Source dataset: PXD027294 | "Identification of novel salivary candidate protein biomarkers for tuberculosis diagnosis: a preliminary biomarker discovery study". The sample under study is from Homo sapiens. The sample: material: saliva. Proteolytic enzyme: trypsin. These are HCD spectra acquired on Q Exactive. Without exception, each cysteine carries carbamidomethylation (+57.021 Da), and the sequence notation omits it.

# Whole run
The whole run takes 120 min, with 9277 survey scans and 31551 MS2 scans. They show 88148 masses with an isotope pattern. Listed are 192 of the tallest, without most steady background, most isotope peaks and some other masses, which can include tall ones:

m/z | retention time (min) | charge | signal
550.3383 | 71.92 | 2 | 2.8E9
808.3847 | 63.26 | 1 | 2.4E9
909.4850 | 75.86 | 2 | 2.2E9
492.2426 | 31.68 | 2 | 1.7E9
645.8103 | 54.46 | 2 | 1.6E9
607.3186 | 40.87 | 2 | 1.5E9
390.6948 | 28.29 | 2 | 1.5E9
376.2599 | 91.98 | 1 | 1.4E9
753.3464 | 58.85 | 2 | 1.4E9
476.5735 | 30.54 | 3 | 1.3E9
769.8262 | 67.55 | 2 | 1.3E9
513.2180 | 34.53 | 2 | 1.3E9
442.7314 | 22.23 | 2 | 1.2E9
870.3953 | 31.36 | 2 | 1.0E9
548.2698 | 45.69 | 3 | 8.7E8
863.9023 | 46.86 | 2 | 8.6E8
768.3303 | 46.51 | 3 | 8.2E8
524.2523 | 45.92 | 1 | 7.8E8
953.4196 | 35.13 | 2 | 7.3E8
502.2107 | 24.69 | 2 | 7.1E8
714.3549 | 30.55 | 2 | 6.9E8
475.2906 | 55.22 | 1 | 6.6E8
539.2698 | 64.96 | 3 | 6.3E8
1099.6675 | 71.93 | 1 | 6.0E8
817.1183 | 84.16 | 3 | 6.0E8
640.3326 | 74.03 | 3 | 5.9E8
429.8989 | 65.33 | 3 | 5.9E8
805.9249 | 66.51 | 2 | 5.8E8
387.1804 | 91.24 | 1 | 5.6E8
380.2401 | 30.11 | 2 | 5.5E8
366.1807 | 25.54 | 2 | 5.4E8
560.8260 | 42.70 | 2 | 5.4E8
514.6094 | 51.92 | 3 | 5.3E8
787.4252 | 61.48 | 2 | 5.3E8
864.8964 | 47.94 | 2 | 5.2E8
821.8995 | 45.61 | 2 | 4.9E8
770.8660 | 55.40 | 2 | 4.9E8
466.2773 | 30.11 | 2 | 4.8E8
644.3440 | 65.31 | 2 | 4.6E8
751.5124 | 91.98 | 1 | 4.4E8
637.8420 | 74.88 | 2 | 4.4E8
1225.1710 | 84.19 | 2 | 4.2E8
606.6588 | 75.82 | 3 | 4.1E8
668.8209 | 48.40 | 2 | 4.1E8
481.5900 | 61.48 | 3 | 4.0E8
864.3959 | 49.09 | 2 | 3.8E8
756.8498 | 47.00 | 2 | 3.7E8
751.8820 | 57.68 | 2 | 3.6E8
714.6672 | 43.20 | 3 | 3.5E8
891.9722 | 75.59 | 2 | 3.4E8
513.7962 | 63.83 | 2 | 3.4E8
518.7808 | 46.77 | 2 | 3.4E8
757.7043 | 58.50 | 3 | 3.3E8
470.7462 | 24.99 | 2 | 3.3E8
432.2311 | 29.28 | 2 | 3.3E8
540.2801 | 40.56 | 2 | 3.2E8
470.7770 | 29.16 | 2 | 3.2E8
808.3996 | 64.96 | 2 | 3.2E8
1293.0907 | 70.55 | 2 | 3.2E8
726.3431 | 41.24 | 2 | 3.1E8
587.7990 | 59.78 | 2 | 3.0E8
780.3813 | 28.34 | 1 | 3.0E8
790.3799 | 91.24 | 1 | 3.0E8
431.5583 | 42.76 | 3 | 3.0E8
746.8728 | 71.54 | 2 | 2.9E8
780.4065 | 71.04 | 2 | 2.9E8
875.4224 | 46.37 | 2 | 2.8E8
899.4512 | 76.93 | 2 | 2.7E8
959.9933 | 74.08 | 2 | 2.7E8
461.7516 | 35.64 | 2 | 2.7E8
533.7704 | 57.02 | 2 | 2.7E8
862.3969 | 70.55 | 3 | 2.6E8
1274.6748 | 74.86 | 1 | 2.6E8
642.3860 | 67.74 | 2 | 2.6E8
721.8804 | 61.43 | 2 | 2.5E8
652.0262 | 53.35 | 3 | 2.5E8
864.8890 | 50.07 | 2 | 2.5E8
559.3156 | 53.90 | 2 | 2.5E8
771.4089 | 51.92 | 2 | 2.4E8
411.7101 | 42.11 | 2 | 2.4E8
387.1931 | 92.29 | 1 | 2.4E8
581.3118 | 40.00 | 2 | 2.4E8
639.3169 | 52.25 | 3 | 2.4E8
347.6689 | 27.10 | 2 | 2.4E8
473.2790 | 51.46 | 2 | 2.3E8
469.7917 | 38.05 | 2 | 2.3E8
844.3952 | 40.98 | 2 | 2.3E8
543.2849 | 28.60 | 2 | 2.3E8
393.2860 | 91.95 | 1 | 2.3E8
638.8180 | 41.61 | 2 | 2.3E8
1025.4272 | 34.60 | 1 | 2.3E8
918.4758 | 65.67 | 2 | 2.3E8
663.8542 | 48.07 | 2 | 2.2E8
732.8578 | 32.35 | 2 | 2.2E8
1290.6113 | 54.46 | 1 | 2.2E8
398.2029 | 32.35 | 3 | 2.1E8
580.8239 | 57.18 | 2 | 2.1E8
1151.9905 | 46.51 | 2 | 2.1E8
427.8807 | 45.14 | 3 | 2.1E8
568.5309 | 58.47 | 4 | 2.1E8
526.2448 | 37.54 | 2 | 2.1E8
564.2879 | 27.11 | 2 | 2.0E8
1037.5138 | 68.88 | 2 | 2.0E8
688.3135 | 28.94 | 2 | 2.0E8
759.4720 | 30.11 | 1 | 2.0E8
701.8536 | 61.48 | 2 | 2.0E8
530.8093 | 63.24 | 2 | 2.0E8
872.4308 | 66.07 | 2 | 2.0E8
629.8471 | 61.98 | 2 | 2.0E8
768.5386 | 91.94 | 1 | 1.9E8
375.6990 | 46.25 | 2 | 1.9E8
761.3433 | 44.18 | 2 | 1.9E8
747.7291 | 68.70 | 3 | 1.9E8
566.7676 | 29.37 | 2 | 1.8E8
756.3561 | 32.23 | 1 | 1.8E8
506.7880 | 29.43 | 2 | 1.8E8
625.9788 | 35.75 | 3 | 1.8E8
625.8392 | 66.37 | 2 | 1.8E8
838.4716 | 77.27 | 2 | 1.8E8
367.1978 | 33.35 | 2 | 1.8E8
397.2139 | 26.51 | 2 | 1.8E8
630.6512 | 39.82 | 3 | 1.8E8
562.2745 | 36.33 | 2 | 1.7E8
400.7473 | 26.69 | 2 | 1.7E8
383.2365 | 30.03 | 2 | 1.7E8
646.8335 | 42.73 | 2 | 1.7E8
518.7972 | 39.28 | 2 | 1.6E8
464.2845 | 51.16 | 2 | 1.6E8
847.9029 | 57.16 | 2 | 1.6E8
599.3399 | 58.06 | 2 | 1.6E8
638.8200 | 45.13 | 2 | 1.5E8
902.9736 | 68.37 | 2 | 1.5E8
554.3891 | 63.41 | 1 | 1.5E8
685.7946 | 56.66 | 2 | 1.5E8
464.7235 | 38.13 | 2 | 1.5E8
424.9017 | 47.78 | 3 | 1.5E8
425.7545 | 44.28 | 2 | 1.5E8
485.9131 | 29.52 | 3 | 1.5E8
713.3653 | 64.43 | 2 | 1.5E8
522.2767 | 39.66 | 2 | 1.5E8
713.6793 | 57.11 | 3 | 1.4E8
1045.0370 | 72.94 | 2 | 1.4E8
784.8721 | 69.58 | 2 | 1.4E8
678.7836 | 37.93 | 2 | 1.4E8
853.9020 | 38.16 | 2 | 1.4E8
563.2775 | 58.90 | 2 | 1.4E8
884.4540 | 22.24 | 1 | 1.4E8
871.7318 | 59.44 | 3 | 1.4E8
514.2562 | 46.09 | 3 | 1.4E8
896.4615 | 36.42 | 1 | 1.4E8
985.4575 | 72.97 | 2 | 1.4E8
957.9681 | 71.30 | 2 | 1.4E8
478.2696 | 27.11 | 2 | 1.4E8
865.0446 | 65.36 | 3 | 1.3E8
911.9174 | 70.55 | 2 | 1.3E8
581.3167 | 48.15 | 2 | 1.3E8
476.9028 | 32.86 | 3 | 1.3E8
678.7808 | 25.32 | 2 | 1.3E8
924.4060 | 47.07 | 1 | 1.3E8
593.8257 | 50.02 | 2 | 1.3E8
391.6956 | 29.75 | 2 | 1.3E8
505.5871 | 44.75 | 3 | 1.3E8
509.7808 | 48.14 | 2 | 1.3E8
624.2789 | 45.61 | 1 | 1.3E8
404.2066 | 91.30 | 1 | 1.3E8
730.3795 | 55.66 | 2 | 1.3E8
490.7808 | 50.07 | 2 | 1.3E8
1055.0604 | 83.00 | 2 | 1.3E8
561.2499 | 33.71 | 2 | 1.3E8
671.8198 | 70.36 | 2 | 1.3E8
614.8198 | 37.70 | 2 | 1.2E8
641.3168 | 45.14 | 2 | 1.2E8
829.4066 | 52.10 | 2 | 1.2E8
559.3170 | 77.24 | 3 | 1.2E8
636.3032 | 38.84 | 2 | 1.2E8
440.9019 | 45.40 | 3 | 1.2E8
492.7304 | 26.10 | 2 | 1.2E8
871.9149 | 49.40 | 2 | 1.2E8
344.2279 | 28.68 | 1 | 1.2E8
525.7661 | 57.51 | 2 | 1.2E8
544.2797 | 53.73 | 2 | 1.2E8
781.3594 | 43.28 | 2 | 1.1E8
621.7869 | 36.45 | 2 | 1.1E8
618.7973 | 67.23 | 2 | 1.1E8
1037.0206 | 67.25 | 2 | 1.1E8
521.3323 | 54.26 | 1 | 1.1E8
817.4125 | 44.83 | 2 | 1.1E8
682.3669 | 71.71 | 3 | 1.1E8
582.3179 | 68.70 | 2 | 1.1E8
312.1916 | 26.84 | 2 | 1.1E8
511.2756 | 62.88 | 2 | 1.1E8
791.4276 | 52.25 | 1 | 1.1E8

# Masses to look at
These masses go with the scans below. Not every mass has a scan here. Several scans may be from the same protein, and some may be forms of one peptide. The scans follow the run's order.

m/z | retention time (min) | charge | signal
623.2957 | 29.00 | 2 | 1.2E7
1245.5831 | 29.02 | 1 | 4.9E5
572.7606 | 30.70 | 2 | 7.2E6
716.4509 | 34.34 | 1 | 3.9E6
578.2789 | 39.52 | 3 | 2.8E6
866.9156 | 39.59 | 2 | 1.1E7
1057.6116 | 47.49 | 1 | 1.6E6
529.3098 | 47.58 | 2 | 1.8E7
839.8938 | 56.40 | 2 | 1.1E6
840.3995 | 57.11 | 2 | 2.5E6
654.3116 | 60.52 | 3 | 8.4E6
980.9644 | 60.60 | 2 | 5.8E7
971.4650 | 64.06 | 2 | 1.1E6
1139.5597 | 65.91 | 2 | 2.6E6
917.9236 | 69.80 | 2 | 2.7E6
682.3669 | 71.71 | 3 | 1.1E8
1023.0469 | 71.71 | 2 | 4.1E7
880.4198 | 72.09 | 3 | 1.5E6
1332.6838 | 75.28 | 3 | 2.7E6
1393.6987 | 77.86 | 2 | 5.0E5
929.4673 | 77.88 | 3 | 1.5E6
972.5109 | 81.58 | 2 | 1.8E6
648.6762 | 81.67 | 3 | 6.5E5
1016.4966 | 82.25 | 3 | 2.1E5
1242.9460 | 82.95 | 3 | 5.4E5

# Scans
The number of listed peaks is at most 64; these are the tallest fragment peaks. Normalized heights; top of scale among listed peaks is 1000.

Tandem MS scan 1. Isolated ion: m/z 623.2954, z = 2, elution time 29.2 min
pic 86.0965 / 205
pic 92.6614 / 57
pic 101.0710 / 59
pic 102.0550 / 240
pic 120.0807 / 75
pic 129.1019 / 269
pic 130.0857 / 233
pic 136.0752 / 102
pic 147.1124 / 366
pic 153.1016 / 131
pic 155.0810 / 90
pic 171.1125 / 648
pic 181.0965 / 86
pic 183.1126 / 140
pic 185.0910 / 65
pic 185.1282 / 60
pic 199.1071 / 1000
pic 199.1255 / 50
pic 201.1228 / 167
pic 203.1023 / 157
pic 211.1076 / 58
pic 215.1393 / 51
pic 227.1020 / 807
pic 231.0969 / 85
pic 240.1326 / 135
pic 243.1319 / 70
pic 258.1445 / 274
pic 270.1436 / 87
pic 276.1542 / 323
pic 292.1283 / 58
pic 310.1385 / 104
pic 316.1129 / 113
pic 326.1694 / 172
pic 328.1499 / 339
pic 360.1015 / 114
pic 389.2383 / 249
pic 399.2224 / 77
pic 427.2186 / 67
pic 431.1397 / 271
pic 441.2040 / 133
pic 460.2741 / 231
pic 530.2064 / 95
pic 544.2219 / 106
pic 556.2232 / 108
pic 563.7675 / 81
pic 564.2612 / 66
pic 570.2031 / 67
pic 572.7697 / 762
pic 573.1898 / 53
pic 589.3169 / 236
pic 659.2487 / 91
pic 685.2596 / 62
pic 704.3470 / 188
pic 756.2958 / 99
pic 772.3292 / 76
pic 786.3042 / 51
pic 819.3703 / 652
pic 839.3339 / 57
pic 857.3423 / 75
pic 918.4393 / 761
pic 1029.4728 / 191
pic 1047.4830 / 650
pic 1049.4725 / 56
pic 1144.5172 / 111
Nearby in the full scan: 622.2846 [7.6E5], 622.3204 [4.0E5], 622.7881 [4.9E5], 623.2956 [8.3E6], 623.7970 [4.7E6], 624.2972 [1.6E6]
Interpreted peaks: 147.1124 y1 | 276.1542 y2 | 389.2383 y3 | 460.2741 y4 | 589.3169 y5 | 704.3470 y6 | 819.3703 y7 | 918.4393 y8 | 1047.4830 y9 | 572.7697 y10++ | 199.1071 b2 | 328.1499 b3 | 427.2186 b4 | 786.3042 b7 | 857.3423 b8 | 129.1019 y1-H2O | 130.0857 y1-NH3 | 258.1445 y2-H2O | 1029.4728 y9-H2O | 563.7675 y10-H2O++ | 564.2612 y10-NH3++ | 181.0965 b2-H2O | 310.1385 b3-H2O | 839.3339 b8-H2O | 171.1125 a2 | 399.2224 a4 | 185.1282 AL internal | 215.1393 LE-CO internal | 227.1020 PE internal | 243.1319 LE internal | 316.1129 DEA internal | 326.1694 PEV internal | 360.1015 DDE internal | 431.1397 DDEA internal | 556.2232 PEVDD internal | 86.0965 immonium L/I | 102.0550 immonium E
Interpretation: TPEVDDEALEK, 99%

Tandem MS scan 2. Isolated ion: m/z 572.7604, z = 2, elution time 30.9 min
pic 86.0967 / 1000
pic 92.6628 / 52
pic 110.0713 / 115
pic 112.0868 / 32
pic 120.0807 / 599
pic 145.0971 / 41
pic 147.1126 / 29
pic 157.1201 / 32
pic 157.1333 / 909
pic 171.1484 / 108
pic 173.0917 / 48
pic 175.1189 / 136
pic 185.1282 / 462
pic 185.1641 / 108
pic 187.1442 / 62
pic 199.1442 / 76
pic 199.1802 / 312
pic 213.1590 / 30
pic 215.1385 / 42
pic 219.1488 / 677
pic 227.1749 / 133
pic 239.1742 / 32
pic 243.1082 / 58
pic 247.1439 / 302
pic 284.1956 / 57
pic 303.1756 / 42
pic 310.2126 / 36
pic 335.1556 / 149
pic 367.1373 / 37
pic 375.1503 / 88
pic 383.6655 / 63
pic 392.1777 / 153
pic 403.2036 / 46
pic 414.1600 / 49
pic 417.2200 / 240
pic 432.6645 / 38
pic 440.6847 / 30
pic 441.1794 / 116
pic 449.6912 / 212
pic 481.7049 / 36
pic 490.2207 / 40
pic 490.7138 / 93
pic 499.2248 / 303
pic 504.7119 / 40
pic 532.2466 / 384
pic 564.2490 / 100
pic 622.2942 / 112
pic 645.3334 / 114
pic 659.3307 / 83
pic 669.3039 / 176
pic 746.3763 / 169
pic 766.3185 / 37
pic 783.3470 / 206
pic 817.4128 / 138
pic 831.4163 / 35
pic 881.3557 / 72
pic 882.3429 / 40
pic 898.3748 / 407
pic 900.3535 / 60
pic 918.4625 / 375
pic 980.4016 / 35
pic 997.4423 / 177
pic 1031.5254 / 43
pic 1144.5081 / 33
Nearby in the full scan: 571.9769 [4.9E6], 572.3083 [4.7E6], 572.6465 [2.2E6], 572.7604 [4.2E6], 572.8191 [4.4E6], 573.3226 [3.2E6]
Interpreted peaks: -
Interpretation: no confident match
Seems to contain ions of: ILTATIENNR [z=2] - 175.1189 y1 | 227.1749 b2 | 403.2036 y3 | 532.2466 y4 | 645.3334 y5 | 746.3763 y6 | 817.4128 y7 | 918.4625 y8

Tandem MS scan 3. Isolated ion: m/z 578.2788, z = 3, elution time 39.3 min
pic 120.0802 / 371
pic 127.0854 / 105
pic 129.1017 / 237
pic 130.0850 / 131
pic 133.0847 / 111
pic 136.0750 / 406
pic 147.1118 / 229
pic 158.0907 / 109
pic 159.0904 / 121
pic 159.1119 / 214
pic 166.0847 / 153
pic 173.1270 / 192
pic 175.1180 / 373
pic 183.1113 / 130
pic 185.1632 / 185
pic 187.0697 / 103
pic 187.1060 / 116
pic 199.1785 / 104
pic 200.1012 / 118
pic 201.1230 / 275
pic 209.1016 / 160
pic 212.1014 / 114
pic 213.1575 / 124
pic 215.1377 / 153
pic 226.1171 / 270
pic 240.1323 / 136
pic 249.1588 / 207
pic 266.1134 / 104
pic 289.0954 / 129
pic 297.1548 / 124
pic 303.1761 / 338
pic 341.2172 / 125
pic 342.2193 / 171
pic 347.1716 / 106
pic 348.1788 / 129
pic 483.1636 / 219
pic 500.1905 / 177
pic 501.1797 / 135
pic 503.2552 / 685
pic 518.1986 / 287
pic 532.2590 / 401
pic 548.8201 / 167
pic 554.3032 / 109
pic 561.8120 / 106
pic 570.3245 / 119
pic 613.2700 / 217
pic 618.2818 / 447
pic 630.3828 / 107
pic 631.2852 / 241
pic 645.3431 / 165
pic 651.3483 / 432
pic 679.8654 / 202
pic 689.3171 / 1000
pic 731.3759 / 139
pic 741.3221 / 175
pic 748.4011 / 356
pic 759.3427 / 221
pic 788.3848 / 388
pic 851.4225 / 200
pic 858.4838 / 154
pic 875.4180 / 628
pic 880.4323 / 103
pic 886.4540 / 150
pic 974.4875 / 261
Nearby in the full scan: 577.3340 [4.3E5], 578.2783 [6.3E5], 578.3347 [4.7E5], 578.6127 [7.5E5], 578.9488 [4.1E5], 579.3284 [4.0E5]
Interpreted peaks: 175.1180 y1 | 303.1761 y2 | 503.2552 y4 | 618.2818 y5 | 689.3171 y6 | 788.3848 y7 | 875.4180 y8 | 974.4875 y9 | 289.0954 b2 | 518.1986 b4 | 631.2852 b5 | 759.3427 b6 | 158.0907 y1-NH3 | 500.1905 b4-H2O | 613.2700 b5-H2O | 159.1119 VS-CO internal | 187.0697 AD internal | 187.1060 VS internal | 215.1377 TL internal | 341.2172 LQV internal
Interpretation: QCQTLQVSVADAEQR, 99%

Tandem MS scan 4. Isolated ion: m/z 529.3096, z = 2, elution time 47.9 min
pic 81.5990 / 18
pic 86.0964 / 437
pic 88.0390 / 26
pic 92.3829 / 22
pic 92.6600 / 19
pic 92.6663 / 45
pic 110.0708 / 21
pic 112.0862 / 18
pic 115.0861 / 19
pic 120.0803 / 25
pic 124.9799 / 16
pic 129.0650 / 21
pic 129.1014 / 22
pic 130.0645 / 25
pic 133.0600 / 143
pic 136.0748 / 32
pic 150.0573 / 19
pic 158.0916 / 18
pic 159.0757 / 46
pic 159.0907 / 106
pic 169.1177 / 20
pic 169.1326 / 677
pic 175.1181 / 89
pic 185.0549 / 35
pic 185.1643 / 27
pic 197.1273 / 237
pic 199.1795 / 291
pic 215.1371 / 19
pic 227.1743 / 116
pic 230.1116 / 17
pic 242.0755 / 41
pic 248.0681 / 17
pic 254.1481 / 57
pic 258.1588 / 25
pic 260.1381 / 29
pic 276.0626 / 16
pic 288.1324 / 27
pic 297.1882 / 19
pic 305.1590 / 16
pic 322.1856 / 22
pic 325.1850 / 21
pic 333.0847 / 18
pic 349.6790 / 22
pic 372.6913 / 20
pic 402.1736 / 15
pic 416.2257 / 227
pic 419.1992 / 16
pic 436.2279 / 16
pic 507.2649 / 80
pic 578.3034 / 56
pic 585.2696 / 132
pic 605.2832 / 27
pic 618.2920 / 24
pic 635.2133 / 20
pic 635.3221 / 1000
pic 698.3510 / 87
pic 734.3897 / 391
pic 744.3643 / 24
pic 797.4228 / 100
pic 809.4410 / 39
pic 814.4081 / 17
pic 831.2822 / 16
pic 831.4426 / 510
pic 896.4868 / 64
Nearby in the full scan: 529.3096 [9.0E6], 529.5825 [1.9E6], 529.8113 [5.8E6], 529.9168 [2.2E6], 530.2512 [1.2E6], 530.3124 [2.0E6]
Interpreted peaks: 175.1181 y1 | 322.1856 y2 | 436.2279 y3 | 507.2649 y4 | 578.3034 y5 | 635.3221 y6 | 734.3897 y7 | 831.4426 y8 | 416.2257 y8++ | 227.1743 b2 | 158.0916 y1-NH3 | 305.1590 y2-NH3 | 419.1992 y3-NH3 | 618.2920 y6-NH3 | 199.1795 a2 | 129.0650 GA internal | 169.1326 PV-CO internal | 197.1273 PV internal | 254.1481 PVG internal | 325.1850 PVGA internal | 86.0964 immonium L/I | 112.0862 immonium R-NH3 | 120.0803 immonium F
Interpretation: ILPVGAANFR, 99%

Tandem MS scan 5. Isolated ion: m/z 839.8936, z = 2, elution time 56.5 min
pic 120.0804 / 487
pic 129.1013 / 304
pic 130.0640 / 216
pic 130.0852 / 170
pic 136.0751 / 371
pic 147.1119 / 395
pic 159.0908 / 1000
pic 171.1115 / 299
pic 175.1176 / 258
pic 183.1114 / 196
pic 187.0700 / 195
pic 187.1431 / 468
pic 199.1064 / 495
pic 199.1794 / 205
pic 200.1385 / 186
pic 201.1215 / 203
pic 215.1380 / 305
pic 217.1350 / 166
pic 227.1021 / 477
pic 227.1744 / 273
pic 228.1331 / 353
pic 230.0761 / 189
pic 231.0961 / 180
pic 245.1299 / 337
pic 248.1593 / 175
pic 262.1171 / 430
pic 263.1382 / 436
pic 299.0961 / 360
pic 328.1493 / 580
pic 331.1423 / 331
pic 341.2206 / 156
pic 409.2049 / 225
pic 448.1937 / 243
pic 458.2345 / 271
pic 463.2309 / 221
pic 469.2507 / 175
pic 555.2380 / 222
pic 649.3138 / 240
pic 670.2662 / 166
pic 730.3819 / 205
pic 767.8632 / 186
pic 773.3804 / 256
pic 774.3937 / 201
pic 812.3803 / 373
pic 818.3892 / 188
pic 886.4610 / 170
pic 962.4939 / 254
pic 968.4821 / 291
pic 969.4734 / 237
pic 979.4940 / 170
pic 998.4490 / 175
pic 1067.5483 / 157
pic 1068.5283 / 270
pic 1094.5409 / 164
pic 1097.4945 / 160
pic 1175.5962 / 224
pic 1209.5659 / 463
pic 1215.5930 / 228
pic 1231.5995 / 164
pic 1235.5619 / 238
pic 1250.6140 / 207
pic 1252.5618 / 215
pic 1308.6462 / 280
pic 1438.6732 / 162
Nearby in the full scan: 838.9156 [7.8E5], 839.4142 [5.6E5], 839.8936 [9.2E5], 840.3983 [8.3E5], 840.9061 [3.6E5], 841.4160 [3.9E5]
Interpreted peaks: -
Interpretation: not identified

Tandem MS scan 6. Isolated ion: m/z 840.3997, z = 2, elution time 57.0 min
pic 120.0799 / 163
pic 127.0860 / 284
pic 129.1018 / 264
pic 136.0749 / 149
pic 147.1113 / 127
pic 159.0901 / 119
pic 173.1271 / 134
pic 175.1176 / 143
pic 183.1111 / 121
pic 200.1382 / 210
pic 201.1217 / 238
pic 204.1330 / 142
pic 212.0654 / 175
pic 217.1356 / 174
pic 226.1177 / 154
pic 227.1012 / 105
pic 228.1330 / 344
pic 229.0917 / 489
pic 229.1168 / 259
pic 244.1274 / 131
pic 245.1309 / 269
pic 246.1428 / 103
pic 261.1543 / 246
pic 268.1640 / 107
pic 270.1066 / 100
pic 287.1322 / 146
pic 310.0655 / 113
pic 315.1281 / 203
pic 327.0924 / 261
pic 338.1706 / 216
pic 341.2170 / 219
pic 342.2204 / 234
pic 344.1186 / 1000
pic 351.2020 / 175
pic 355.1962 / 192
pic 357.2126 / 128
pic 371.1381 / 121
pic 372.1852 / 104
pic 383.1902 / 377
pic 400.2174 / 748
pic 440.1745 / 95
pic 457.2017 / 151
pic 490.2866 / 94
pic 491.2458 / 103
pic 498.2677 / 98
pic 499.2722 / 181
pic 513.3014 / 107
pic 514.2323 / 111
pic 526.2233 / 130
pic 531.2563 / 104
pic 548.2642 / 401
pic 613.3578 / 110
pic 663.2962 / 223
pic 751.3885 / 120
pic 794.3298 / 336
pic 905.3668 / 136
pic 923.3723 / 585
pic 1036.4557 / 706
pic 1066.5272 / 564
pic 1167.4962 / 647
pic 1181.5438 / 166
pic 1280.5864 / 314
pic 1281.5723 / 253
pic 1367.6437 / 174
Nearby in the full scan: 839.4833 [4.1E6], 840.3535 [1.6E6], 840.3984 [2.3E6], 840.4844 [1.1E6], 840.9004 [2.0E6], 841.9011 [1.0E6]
Interpreted peaks: 147.1113 y1 | 261.1543 y2 | 491.2458 y4 | 548.2642 y5 | 663.2962 y6 | 794.3298 y7 | 923.3723 y8 | 1036.4557 y9 | 1167.4962 y10 | 1280.5864 y11 | 229.1168 b2 | 400.2174 b3 | 513.3014 b4 | 129.1018 y1-H2O | 244.1274 y2-NH3 | 372.1852 y3-H2O | 905.3668 y8-H2O | 383.1902 b3-NH3 | 201.1217 a2 | 531.2563 DK(+43.01)LM internal
Interpretation: IDK(+43.01)LMIEMDGTENK, 90%

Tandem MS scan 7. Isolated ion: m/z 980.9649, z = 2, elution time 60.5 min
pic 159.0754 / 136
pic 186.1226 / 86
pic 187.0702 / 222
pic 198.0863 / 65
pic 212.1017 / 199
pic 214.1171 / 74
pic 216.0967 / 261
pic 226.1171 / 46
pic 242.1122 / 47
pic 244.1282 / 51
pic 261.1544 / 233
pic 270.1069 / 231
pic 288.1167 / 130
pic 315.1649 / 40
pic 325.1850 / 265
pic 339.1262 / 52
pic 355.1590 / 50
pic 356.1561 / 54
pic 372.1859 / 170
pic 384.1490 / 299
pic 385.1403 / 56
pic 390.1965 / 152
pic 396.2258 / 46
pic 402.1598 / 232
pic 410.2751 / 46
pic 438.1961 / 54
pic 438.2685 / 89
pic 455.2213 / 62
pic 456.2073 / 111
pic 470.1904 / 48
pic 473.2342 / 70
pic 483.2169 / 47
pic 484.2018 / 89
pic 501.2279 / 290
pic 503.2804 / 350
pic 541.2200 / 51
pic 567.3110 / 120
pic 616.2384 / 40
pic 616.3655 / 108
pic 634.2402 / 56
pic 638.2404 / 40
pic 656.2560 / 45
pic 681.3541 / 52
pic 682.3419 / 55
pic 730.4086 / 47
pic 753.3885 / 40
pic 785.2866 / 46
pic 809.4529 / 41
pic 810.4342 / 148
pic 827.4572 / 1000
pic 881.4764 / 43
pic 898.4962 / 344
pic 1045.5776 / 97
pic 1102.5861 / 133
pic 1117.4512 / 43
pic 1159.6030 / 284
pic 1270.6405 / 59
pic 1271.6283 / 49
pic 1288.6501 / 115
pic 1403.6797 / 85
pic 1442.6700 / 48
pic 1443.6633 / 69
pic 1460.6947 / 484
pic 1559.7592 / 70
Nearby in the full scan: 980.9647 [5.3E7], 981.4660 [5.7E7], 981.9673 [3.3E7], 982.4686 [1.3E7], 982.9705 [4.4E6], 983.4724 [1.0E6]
Interpreted peaks: 261.1544 y2 | 390.1965 y3 | 503.2804 y4 | 616.3655 y5 | 730.4086 y6 | 827.4572 y7 | 898.4962 y8 | 1102.5861 y10 | 1159.6030 y11 | 1288.6501 y12 | 1403.6797 y13 | 1460.6947 y14 | 1559.7592 y15 | 187.0702 b2 | 288.1167 b3 | 402.1598 b4 | 501.2279 b5 | 244.1282 y2-NH3 | 372.1859 y3-H2O | 809.4529 y7-H2O | 810.4342 y7-NH3 | 881.4764 y8-NH3 | 1270.6405 y12-H2O | 1271.6283 y12-NH3 | 1442.6700 y14-H2O | 1443.6633 y14-NH3 | 270.1069 b3-H2O | 384.1490 b4-H2O | 483.2169 b5-H2O | 484.2018 b5-NH3 | 541.2200 b6-NH3 | 656.2560 b7-NH3 | 785.2866 b8-NH3 | 159.0754 a2 | 473.2342 a5 | 186.1226 NV-CO internal | 198.0863 TN-H2O internal | 212.1017 PN internal | 214.1171 NV internal | 216.0967 TN internal | 315.1649 TNV internal | 325.1850 PNI internal | 438.2685 PNIL internal | 567.3110 PNILE internal | 681.3541 PNILEN internal
Interpretation: DATNVGDEGGFAPNILENK, 99%

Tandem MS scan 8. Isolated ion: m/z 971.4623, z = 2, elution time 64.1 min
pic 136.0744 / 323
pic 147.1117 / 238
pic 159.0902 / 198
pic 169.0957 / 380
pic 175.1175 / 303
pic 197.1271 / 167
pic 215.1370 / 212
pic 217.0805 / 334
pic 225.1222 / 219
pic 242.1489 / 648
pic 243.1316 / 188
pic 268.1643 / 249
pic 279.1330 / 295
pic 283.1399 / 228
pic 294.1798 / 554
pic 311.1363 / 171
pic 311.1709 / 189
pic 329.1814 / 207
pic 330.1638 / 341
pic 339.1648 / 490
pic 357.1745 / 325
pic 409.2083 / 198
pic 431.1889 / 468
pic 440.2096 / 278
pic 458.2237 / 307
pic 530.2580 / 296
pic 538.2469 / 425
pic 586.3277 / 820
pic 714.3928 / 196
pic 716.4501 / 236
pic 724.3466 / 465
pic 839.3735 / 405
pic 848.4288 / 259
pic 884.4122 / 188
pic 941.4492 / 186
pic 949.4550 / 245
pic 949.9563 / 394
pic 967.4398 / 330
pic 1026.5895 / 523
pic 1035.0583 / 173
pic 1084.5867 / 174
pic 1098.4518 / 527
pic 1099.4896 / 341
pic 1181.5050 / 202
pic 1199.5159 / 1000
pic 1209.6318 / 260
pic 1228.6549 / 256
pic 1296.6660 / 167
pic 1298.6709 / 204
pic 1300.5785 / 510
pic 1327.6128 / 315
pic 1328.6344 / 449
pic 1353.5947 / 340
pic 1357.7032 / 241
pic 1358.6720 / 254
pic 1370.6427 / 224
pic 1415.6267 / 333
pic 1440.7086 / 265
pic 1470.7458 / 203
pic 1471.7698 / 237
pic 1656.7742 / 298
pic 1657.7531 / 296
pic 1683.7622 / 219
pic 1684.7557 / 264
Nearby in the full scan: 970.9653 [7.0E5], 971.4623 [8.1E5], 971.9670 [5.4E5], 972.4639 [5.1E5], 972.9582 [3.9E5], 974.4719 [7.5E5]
Interpreted peaks: 147.1117 y1 | 294.1798 y2 | 409.2083 y3 | 538.2469 y4 | 724.3466 y6 | 839.3735 y7 | 967.4398 y8 | 242.1489 b2 | 329.1814 b3 | 458.2237 b4 | 1353.5947 y11-H2O | 1683.7622 y14-NH3 | 225.1222 b2-NH3 | 311.1709 b3-H2O | 440.2096 b4-H2O | 330.1638 SEL internal | 1684.7557 y14-NH3 isotope
Interpretation: LQSELK(+27.99)TM(+15.99)QDSVEDFK, 70% or LQSELKT(+27.99)M(+15.99)QDSVEDFK, 15%

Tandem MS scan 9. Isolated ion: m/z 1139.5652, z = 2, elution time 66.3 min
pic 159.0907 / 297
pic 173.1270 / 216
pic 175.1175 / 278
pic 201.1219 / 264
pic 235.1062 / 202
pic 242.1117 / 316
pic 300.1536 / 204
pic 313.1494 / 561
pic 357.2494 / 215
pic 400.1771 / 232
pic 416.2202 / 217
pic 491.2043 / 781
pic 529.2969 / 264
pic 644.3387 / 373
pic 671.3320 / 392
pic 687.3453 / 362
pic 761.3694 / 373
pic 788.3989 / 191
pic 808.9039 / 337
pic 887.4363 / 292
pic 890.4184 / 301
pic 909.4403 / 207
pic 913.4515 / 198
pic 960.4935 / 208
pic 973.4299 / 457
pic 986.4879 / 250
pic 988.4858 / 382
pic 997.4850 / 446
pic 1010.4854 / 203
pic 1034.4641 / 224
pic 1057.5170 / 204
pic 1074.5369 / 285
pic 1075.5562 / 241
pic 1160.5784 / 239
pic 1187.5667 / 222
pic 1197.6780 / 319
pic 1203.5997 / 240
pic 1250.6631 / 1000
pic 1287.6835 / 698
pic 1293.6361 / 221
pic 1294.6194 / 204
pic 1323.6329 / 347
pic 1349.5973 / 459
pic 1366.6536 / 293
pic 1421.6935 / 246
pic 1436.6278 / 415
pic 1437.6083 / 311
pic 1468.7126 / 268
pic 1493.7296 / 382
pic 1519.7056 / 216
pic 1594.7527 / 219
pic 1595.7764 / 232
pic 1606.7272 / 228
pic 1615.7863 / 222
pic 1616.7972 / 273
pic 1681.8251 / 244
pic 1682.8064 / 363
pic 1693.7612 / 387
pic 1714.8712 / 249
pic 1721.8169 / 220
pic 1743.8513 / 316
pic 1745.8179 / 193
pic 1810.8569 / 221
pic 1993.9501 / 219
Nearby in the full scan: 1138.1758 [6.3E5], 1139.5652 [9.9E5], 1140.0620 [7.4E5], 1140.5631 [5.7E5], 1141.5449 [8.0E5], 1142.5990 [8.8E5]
Interpreted peaks: 491.2043 y4 | 761.3694 y6 | 890.4184 y7 | 1074.5369 y9 | 1203.5997 y10 | 1366.6536 y11 | 1075.5562 b12 | 986.4879 y8-NH3 | 1349.5973 y11-NH3 | 1519.7056 y13-NH3 | 1010.4854 y19-NH3++ | 1057.5170 b12-H2O
Interpretation: AAVPSGASTGIYEALELR(+0.98)DNDK, 35%

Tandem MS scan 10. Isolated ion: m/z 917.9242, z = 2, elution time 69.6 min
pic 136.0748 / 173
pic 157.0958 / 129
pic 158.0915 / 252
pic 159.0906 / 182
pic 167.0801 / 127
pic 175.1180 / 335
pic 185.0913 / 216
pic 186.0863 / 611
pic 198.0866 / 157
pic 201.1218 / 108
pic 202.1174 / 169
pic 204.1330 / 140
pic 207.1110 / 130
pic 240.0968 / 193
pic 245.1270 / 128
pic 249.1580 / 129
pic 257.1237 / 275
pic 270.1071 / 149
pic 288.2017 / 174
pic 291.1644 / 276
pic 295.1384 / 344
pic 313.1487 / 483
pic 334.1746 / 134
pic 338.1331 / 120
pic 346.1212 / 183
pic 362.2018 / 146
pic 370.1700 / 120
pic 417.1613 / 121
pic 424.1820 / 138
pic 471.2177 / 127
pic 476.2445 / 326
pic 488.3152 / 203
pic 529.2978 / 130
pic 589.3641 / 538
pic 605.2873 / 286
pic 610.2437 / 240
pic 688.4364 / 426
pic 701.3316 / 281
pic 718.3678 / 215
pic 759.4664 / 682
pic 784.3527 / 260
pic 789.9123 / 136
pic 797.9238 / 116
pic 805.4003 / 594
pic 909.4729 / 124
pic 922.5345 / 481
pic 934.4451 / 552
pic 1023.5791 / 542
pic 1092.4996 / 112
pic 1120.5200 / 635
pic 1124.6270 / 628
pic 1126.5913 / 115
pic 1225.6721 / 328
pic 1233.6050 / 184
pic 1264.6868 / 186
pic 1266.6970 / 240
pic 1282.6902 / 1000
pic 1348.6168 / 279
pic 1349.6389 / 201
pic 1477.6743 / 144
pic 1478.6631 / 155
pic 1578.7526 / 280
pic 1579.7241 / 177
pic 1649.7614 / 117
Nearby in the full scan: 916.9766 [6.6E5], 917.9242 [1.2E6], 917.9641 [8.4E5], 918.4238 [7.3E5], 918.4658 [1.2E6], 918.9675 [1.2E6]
Interpreted peaks: 204.1330 y2 | 291.1644 y3 | 362.2018 y4 | 476.2445 y5 | 605.2873 y6 | 718.3678 y7 | 805.4003 y8 | 934.4451 y9 | 1120.5200 y10 | 1233.6050 y11 | 1348.6168 y12 | 1477.6743 y13 | 1649.7614 y15 | 186.0863 b2 | 257.1237 b3 | 240.0968 b3-NH3 | 158.0915 a2 | 346.1212 TED internal | 417.1613 ATED internal | 159.0906 immonium W
Interpretation: NAATEDLWESLENASGK, 99%

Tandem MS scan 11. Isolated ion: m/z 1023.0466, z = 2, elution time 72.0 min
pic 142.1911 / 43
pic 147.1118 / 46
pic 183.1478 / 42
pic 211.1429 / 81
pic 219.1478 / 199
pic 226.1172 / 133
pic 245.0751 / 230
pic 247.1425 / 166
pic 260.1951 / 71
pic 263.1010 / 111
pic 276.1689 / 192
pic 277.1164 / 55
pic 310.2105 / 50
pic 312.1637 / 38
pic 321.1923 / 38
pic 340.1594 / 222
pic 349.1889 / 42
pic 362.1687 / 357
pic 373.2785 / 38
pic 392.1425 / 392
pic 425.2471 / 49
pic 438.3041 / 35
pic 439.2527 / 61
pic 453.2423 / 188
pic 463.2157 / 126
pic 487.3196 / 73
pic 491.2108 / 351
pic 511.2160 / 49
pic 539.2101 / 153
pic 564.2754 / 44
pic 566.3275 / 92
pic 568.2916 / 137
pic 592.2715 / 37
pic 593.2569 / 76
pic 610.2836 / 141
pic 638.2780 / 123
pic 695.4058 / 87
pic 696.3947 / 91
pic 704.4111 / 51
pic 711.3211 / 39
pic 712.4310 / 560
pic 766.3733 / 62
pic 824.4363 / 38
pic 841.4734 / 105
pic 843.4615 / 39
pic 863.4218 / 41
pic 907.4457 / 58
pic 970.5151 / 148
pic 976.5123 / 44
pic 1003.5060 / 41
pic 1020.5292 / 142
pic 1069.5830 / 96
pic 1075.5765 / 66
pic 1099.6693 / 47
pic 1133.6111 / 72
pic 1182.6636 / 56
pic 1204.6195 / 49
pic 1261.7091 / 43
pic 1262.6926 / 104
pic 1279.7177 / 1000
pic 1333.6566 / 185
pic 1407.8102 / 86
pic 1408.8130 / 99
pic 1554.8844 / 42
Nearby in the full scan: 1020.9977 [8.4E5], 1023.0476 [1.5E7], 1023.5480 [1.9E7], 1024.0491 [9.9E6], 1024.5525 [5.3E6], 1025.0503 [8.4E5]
Interpreted peaks: 147.1118 y1 | 260.1951 y2 | 373.2785 y3 | 487.3196 y4 | 712.4310 y6 | 841.4734 y7 | 970.5151 y8 | 1069.5830 y9 | 1182.6636 y10 | 1279.7177 y11 | 1407.8102 y12 | 704.4111 y12++ | 1554.8844 y13 | 247.1425 b2 | 362.1687 b3 | 491.2108 b4 | 638.2780 b5 | 766.3733 b6 | 863.4218 b7 | 976.5123 b8 | 1075.5765 b9 | 1204.6195 b10 | 1333.6566 b11 | 695.4058 y6-NH3 | 1261.7091 y11-H2O | 1262.6926 y11-NH3 | 219.1478 a2 | 463.2157 a4 | 610.2836 a5 | 183.1478 PL-CO internal | 211.1429 PL internal | 226.1172 PQ internal | 245.0751 DE internal | 263.1010 FD internal | 276.1689 FK internal | 277.1164 EF internal | 310.2105 PLV internal | 340.1594 PQN internal | 392.1425 FDE internal | 438.3041 KPLV internal | 439.2527 PLVE internal | 453.2423 PQNL internal | 539.2101 FDEF internal | 566.3275 PQNLI internal | 568.2916 PLVEE internal | 1408.8130 y12 isotope
Interpretation: VFDEFKPLVEEPQNLIK, 99%

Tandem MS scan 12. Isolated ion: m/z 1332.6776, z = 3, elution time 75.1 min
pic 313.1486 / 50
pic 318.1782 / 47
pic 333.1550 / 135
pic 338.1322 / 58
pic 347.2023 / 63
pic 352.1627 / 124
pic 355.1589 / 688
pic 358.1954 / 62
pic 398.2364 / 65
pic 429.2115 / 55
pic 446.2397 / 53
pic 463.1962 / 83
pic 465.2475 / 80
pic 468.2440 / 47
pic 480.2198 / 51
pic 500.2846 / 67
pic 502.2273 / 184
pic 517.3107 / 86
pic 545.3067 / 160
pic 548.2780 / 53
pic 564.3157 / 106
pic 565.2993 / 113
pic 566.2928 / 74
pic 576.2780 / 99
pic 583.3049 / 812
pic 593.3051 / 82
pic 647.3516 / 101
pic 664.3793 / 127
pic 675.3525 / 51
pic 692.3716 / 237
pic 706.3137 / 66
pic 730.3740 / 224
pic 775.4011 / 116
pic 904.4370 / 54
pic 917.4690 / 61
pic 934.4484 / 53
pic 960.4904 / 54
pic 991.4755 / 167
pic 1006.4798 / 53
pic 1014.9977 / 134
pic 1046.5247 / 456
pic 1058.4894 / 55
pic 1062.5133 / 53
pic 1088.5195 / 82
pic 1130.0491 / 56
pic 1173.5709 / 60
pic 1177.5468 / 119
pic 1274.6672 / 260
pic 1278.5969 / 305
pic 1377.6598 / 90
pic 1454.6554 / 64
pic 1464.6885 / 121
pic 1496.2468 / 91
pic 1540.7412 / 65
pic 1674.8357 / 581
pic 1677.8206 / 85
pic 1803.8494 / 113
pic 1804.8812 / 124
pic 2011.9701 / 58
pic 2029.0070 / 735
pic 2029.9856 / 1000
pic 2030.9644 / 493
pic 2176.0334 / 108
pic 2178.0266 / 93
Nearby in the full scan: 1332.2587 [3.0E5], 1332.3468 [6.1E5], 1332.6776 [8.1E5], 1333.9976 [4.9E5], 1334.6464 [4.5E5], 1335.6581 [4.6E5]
Interpreted peaks: -
Interpretation: no peptide assigned

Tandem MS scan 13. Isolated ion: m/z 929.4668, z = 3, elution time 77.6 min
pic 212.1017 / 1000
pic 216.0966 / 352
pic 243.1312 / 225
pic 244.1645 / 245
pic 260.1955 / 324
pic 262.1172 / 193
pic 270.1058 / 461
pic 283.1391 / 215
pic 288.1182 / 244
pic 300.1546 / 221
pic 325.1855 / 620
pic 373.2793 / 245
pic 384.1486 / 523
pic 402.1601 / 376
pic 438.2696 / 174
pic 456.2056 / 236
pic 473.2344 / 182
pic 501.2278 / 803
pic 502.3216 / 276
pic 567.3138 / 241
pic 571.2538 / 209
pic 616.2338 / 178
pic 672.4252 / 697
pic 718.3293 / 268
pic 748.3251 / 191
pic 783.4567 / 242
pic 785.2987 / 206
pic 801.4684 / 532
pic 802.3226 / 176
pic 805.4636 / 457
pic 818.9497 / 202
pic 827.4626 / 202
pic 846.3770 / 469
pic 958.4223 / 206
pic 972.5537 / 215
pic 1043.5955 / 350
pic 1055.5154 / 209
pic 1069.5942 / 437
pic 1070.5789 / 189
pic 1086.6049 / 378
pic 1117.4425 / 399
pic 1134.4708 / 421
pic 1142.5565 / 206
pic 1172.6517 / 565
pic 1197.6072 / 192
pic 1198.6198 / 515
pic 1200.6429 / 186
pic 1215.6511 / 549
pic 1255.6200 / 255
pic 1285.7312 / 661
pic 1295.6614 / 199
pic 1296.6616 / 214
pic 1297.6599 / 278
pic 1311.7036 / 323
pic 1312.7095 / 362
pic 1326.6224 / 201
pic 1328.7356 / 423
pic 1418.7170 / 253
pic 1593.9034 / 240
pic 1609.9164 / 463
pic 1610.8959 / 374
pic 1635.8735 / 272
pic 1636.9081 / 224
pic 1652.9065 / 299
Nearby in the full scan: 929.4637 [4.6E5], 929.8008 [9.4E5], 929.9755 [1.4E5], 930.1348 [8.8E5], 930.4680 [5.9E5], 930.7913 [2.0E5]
Against scan 7, the neutral mass is about 825.46 Da heavier. Recurring here: that scan's b3, b4 and b5. Moved by the same mass: that scan's y2 to 1086.6049 (y9 here), y3 to 1215.6511 (y10 here), y4 to 1328.7356 (y11 here), y7 to 1652.9065 (y14 here).
Interpreted peaks: 260.1955 y2 | 373.2793 y3 | 502.3216 y4 | 672.4252 y6 | 801.4684 y7 | 1086.6049 y9 | 1215.6511 y10 | 1328.7356 y11 | 1652.9065 y14 | 288.1182 b3 | 402.1601 b4 | 501.2278 b5 | 802.3226 b8 | 1134.4708 b12 | 783.4567 y7-H2O | 1198.6198 y10-NH3 | 1311.7036 y11-NH3 | 1635.8735 y14-NH3 | 270.1058 b3-H2O | 384.1486 b4-H2O | 785.2987 b8-NH3 | 1117.4425 b12-NH3 | 473.2344 a5 | 212.1017 PN internal | 216.0966 TN internal | 243.1312 LE internal | 262.1172 GGF internal | 283.1391 APN internal | 300.1546 EGL internal | 325.1855 PNI internal | 438.2696 PNIL internal | 567.3138 PNILE internal | 1312.7095 y11-NH3 isotope
Interpretation: DATNVGDEGGFAPNILENK(+43.01)EGLELLK, 90%

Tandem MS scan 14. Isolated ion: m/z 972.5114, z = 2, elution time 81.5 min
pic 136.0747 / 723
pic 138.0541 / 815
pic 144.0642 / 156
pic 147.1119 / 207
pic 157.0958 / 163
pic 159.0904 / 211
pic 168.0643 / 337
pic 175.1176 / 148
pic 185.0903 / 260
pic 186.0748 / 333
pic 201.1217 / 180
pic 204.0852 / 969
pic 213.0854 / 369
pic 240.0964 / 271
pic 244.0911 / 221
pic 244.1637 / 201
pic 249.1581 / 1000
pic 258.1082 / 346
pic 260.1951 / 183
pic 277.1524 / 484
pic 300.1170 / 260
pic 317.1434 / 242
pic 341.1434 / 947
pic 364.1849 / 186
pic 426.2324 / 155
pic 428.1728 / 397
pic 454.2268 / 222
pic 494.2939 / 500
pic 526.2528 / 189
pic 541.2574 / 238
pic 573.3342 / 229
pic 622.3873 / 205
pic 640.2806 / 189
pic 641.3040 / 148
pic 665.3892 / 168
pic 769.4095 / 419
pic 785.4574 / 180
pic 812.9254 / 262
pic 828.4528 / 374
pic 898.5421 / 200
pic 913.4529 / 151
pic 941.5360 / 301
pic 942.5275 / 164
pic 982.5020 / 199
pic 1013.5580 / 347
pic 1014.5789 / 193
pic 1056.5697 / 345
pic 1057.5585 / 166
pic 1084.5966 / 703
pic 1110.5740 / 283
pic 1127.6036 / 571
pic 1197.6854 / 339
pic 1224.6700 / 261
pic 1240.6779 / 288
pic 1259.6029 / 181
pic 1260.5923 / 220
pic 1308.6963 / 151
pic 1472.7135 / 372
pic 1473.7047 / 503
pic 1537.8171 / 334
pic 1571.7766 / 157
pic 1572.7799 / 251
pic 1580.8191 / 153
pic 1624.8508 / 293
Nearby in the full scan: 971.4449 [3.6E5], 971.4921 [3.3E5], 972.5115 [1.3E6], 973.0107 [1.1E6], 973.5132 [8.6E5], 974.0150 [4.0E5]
Interpreted peaks: 147.1119 y1 | 260.1951 y2 | 494.2939 y4 | 665.3892 y5 | 828.4528 y6 | 941.5360 y7 | 1056.5697 y8 | 1127.6036 y9 | 1240.6779 y10 | 1580.8191 y13 | 277.1524 b2 | 364.1849 b3 | 1110.5740 y9-NH3 | 249.1581 a2 | 300.1170 SPD internal | 341.1434 PDQ internal | 428.1728 SPDQ internal | 454.2268 PDQL internal | 136.0747 immonium Y
Interpretation: YISPDQLADLYK(+43.01)SFIK, 85%

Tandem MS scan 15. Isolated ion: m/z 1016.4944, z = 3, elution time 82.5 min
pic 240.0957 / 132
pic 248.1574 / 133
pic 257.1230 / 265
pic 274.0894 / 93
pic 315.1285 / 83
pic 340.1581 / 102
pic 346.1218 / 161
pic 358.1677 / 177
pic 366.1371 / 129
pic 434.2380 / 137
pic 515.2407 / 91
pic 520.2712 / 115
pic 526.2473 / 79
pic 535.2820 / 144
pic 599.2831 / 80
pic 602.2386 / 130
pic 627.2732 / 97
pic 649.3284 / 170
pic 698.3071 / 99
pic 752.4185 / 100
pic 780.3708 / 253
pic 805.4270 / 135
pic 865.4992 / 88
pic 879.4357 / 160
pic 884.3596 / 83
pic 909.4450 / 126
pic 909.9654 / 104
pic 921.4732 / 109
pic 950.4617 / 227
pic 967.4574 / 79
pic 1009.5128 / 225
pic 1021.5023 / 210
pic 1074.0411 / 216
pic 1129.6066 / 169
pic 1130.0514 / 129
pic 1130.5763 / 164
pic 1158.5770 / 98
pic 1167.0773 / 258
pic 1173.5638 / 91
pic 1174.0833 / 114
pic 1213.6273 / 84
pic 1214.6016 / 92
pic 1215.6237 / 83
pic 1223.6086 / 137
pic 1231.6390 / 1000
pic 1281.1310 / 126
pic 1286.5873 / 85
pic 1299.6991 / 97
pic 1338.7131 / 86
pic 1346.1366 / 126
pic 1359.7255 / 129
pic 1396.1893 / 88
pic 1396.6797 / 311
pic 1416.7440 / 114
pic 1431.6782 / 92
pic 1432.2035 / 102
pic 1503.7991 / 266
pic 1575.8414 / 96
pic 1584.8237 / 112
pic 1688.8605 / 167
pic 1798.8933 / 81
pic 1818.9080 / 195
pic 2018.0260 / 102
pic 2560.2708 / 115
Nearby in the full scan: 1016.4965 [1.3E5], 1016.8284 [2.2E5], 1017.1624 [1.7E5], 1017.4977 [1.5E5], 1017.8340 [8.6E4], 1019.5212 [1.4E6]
Compared with scan 10, the neutral mass is about 1212.63 Da heavier. Shared peaks include scan 10's b3. Shifted by that mass: that scan's y2 to 1416.7440 (y13 here), y3 to 1503.7991 (y14 here), y5 to 1688.8605 (y16 here), y8 to 2018.0260 (y19 here).
Interpreted peaks: 248.1574 y2 | 434.2380 y3 | 535.2820 y4 | 649.3284 y5 | 780.3708 y6 | 879.4357 y7 | 950.4617 y8 | 1021.5023 y9 | 1231.6390 y11 | 1359.7255 y12 | 1416.7440 y13 | 1503.7991 y14 | 1688.8605 y16 | 909.4450 y17++ | 2018.0260 y19 | 1009.5128 y19++ | 1074.0411 y20++ | 1167.0773 y21++ | 1223.6086 y22++ | 1281.1310 y23++ | 1396.1893 y25++ | 1431.6782 y26++ | 257.1230 b3 | 358.1677 b4 | 602.2386 b6 | 1213.6273 y11-H2O | 1214.6016 y11-NH3 | 1158.5770 y21-NH3++ | 240.0957 b3-NH3 | 340.1581 b4-H2O | 698.3071 b7-NH3 | 884.3596 b8-NH3 | 315.1285 ENA internal | 346.1218 TED internal
Interpretation: NAATEDLWESLENASGKPIAAVMNTWTK, 99%

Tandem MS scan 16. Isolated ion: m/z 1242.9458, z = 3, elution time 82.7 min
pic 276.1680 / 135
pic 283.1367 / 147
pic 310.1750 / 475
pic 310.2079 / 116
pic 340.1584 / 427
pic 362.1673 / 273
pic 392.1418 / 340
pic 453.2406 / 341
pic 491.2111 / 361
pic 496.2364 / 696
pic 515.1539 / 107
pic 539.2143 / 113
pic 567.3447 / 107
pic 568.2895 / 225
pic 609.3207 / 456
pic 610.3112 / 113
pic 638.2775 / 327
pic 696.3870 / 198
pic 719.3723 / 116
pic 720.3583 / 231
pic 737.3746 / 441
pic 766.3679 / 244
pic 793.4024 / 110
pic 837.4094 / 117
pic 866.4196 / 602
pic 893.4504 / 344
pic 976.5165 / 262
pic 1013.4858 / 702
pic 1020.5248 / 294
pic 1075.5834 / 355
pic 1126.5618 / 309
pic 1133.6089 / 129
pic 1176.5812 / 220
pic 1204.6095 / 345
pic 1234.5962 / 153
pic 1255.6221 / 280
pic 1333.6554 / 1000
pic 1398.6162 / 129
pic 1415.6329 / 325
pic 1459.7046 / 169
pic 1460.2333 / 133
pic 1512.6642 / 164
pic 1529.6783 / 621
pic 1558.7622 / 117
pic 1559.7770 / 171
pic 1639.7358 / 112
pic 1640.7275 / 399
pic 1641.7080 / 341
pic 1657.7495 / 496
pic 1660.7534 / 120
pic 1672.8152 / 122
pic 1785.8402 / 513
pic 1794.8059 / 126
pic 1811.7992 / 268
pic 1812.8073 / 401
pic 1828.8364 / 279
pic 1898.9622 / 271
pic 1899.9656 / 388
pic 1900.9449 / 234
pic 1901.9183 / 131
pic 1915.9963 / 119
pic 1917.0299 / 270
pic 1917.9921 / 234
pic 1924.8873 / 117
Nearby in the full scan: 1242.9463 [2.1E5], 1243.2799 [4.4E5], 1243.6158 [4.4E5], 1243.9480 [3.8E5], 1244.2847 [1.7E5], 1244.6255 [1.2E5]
Interpreted peaks: -
Interpretation: none found

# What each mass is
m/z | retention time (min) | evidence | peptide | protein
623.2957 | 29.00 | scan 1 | TPEVDDEALEK | LGB of Bos taurus, a contaminant
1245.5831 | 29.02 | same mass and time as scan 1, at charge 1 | TPEVDDEALEK | LGB of Bos taurus, a contaminant
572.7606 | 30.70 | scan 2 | no label | -
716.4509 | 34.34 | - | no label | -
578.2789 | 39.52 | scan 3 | QCQTLQVSVADAEQR | KRT4 (or a close relative), a contaminant
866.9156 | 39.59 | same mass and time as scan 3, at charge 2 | QCQTLQVSVADAEQR | KRT4 (or a close relative), a contaminant
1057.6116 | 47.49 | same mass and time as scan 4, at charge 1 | ILPVGAANFR | ENO1
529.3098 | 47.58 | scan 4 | ILPVGAANFR | ENO1
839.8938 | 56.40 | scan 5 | no label | -
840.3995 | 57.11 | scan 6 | IDK(+43.01)LMIEMDGTENK | ENO1
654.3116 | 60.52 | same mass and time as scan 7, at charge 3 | DATNVGDEGGFAPNILENK | ENO1
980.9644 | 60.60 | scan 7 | DATNVGDEGGFAPNILENK | ENO1
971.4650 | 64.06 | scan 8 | LQSELK(+27.99)TM(+15.99)QDSVEDFK (site uncertain) | KRT4 (or a close relative), a contaminant
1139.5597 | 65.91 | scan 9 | AAVPSGASTGIYEALELR(+0.98)DNDK (only a guess) | ENO1, if the peptide is right
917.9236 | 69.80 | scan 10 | NAATEDLWESLENASGK | NPEPPS
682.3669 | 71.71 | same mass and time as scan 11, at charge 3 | VFDEFKPLVEEPQNLIK | ALB
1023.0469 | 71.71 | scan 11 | VFDEFKPLVEEPQNLIK | ALB
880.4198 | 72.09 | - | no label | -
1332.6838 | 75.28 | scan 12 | no label | -
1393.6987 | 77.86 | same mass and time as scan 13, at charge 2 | DATNVGDEGGFAPNILENK(+43.01)EGLELLK | ENO1
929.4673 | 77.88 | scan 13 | DATNVGDEGGFAPNILENK(+43.01)EGLELLK | ENO1
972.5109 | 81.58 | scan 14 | YISPDQLADLYK(+43.01)SFIK | ENO1
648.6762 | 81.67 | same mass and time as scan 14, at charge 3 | YISPDQLADLYK(+43.01)SFIK | ENO1
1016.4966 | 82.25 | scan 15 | NAATEDLWESLENASGKPIAAVMNTWTK | NPEPPS
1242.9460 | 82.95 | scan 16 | no label | -

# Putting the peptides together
- Scans 3 and 8: 2 peptides of Keratin, type II cytoskeletal 4 (KRT4, P19013), a common contaminant. These scans cover residues 209-224 and 375-389 of its 520 residues.
- Scans 4, 6, 7, 13 and 14: 5 peptides of Alpha-enolase (ENO1, P06733). These scans cover residues 90-103, 170-179, 203-228 and 270-285 of its 434 residues. Scan 9 may belong here too.
- Scans 10 and 15: 2 peptides of Puromycin-sensitive aminopeptidase (NPEPPS, P55786). These scans cover residues 472-499 of its 919 residues.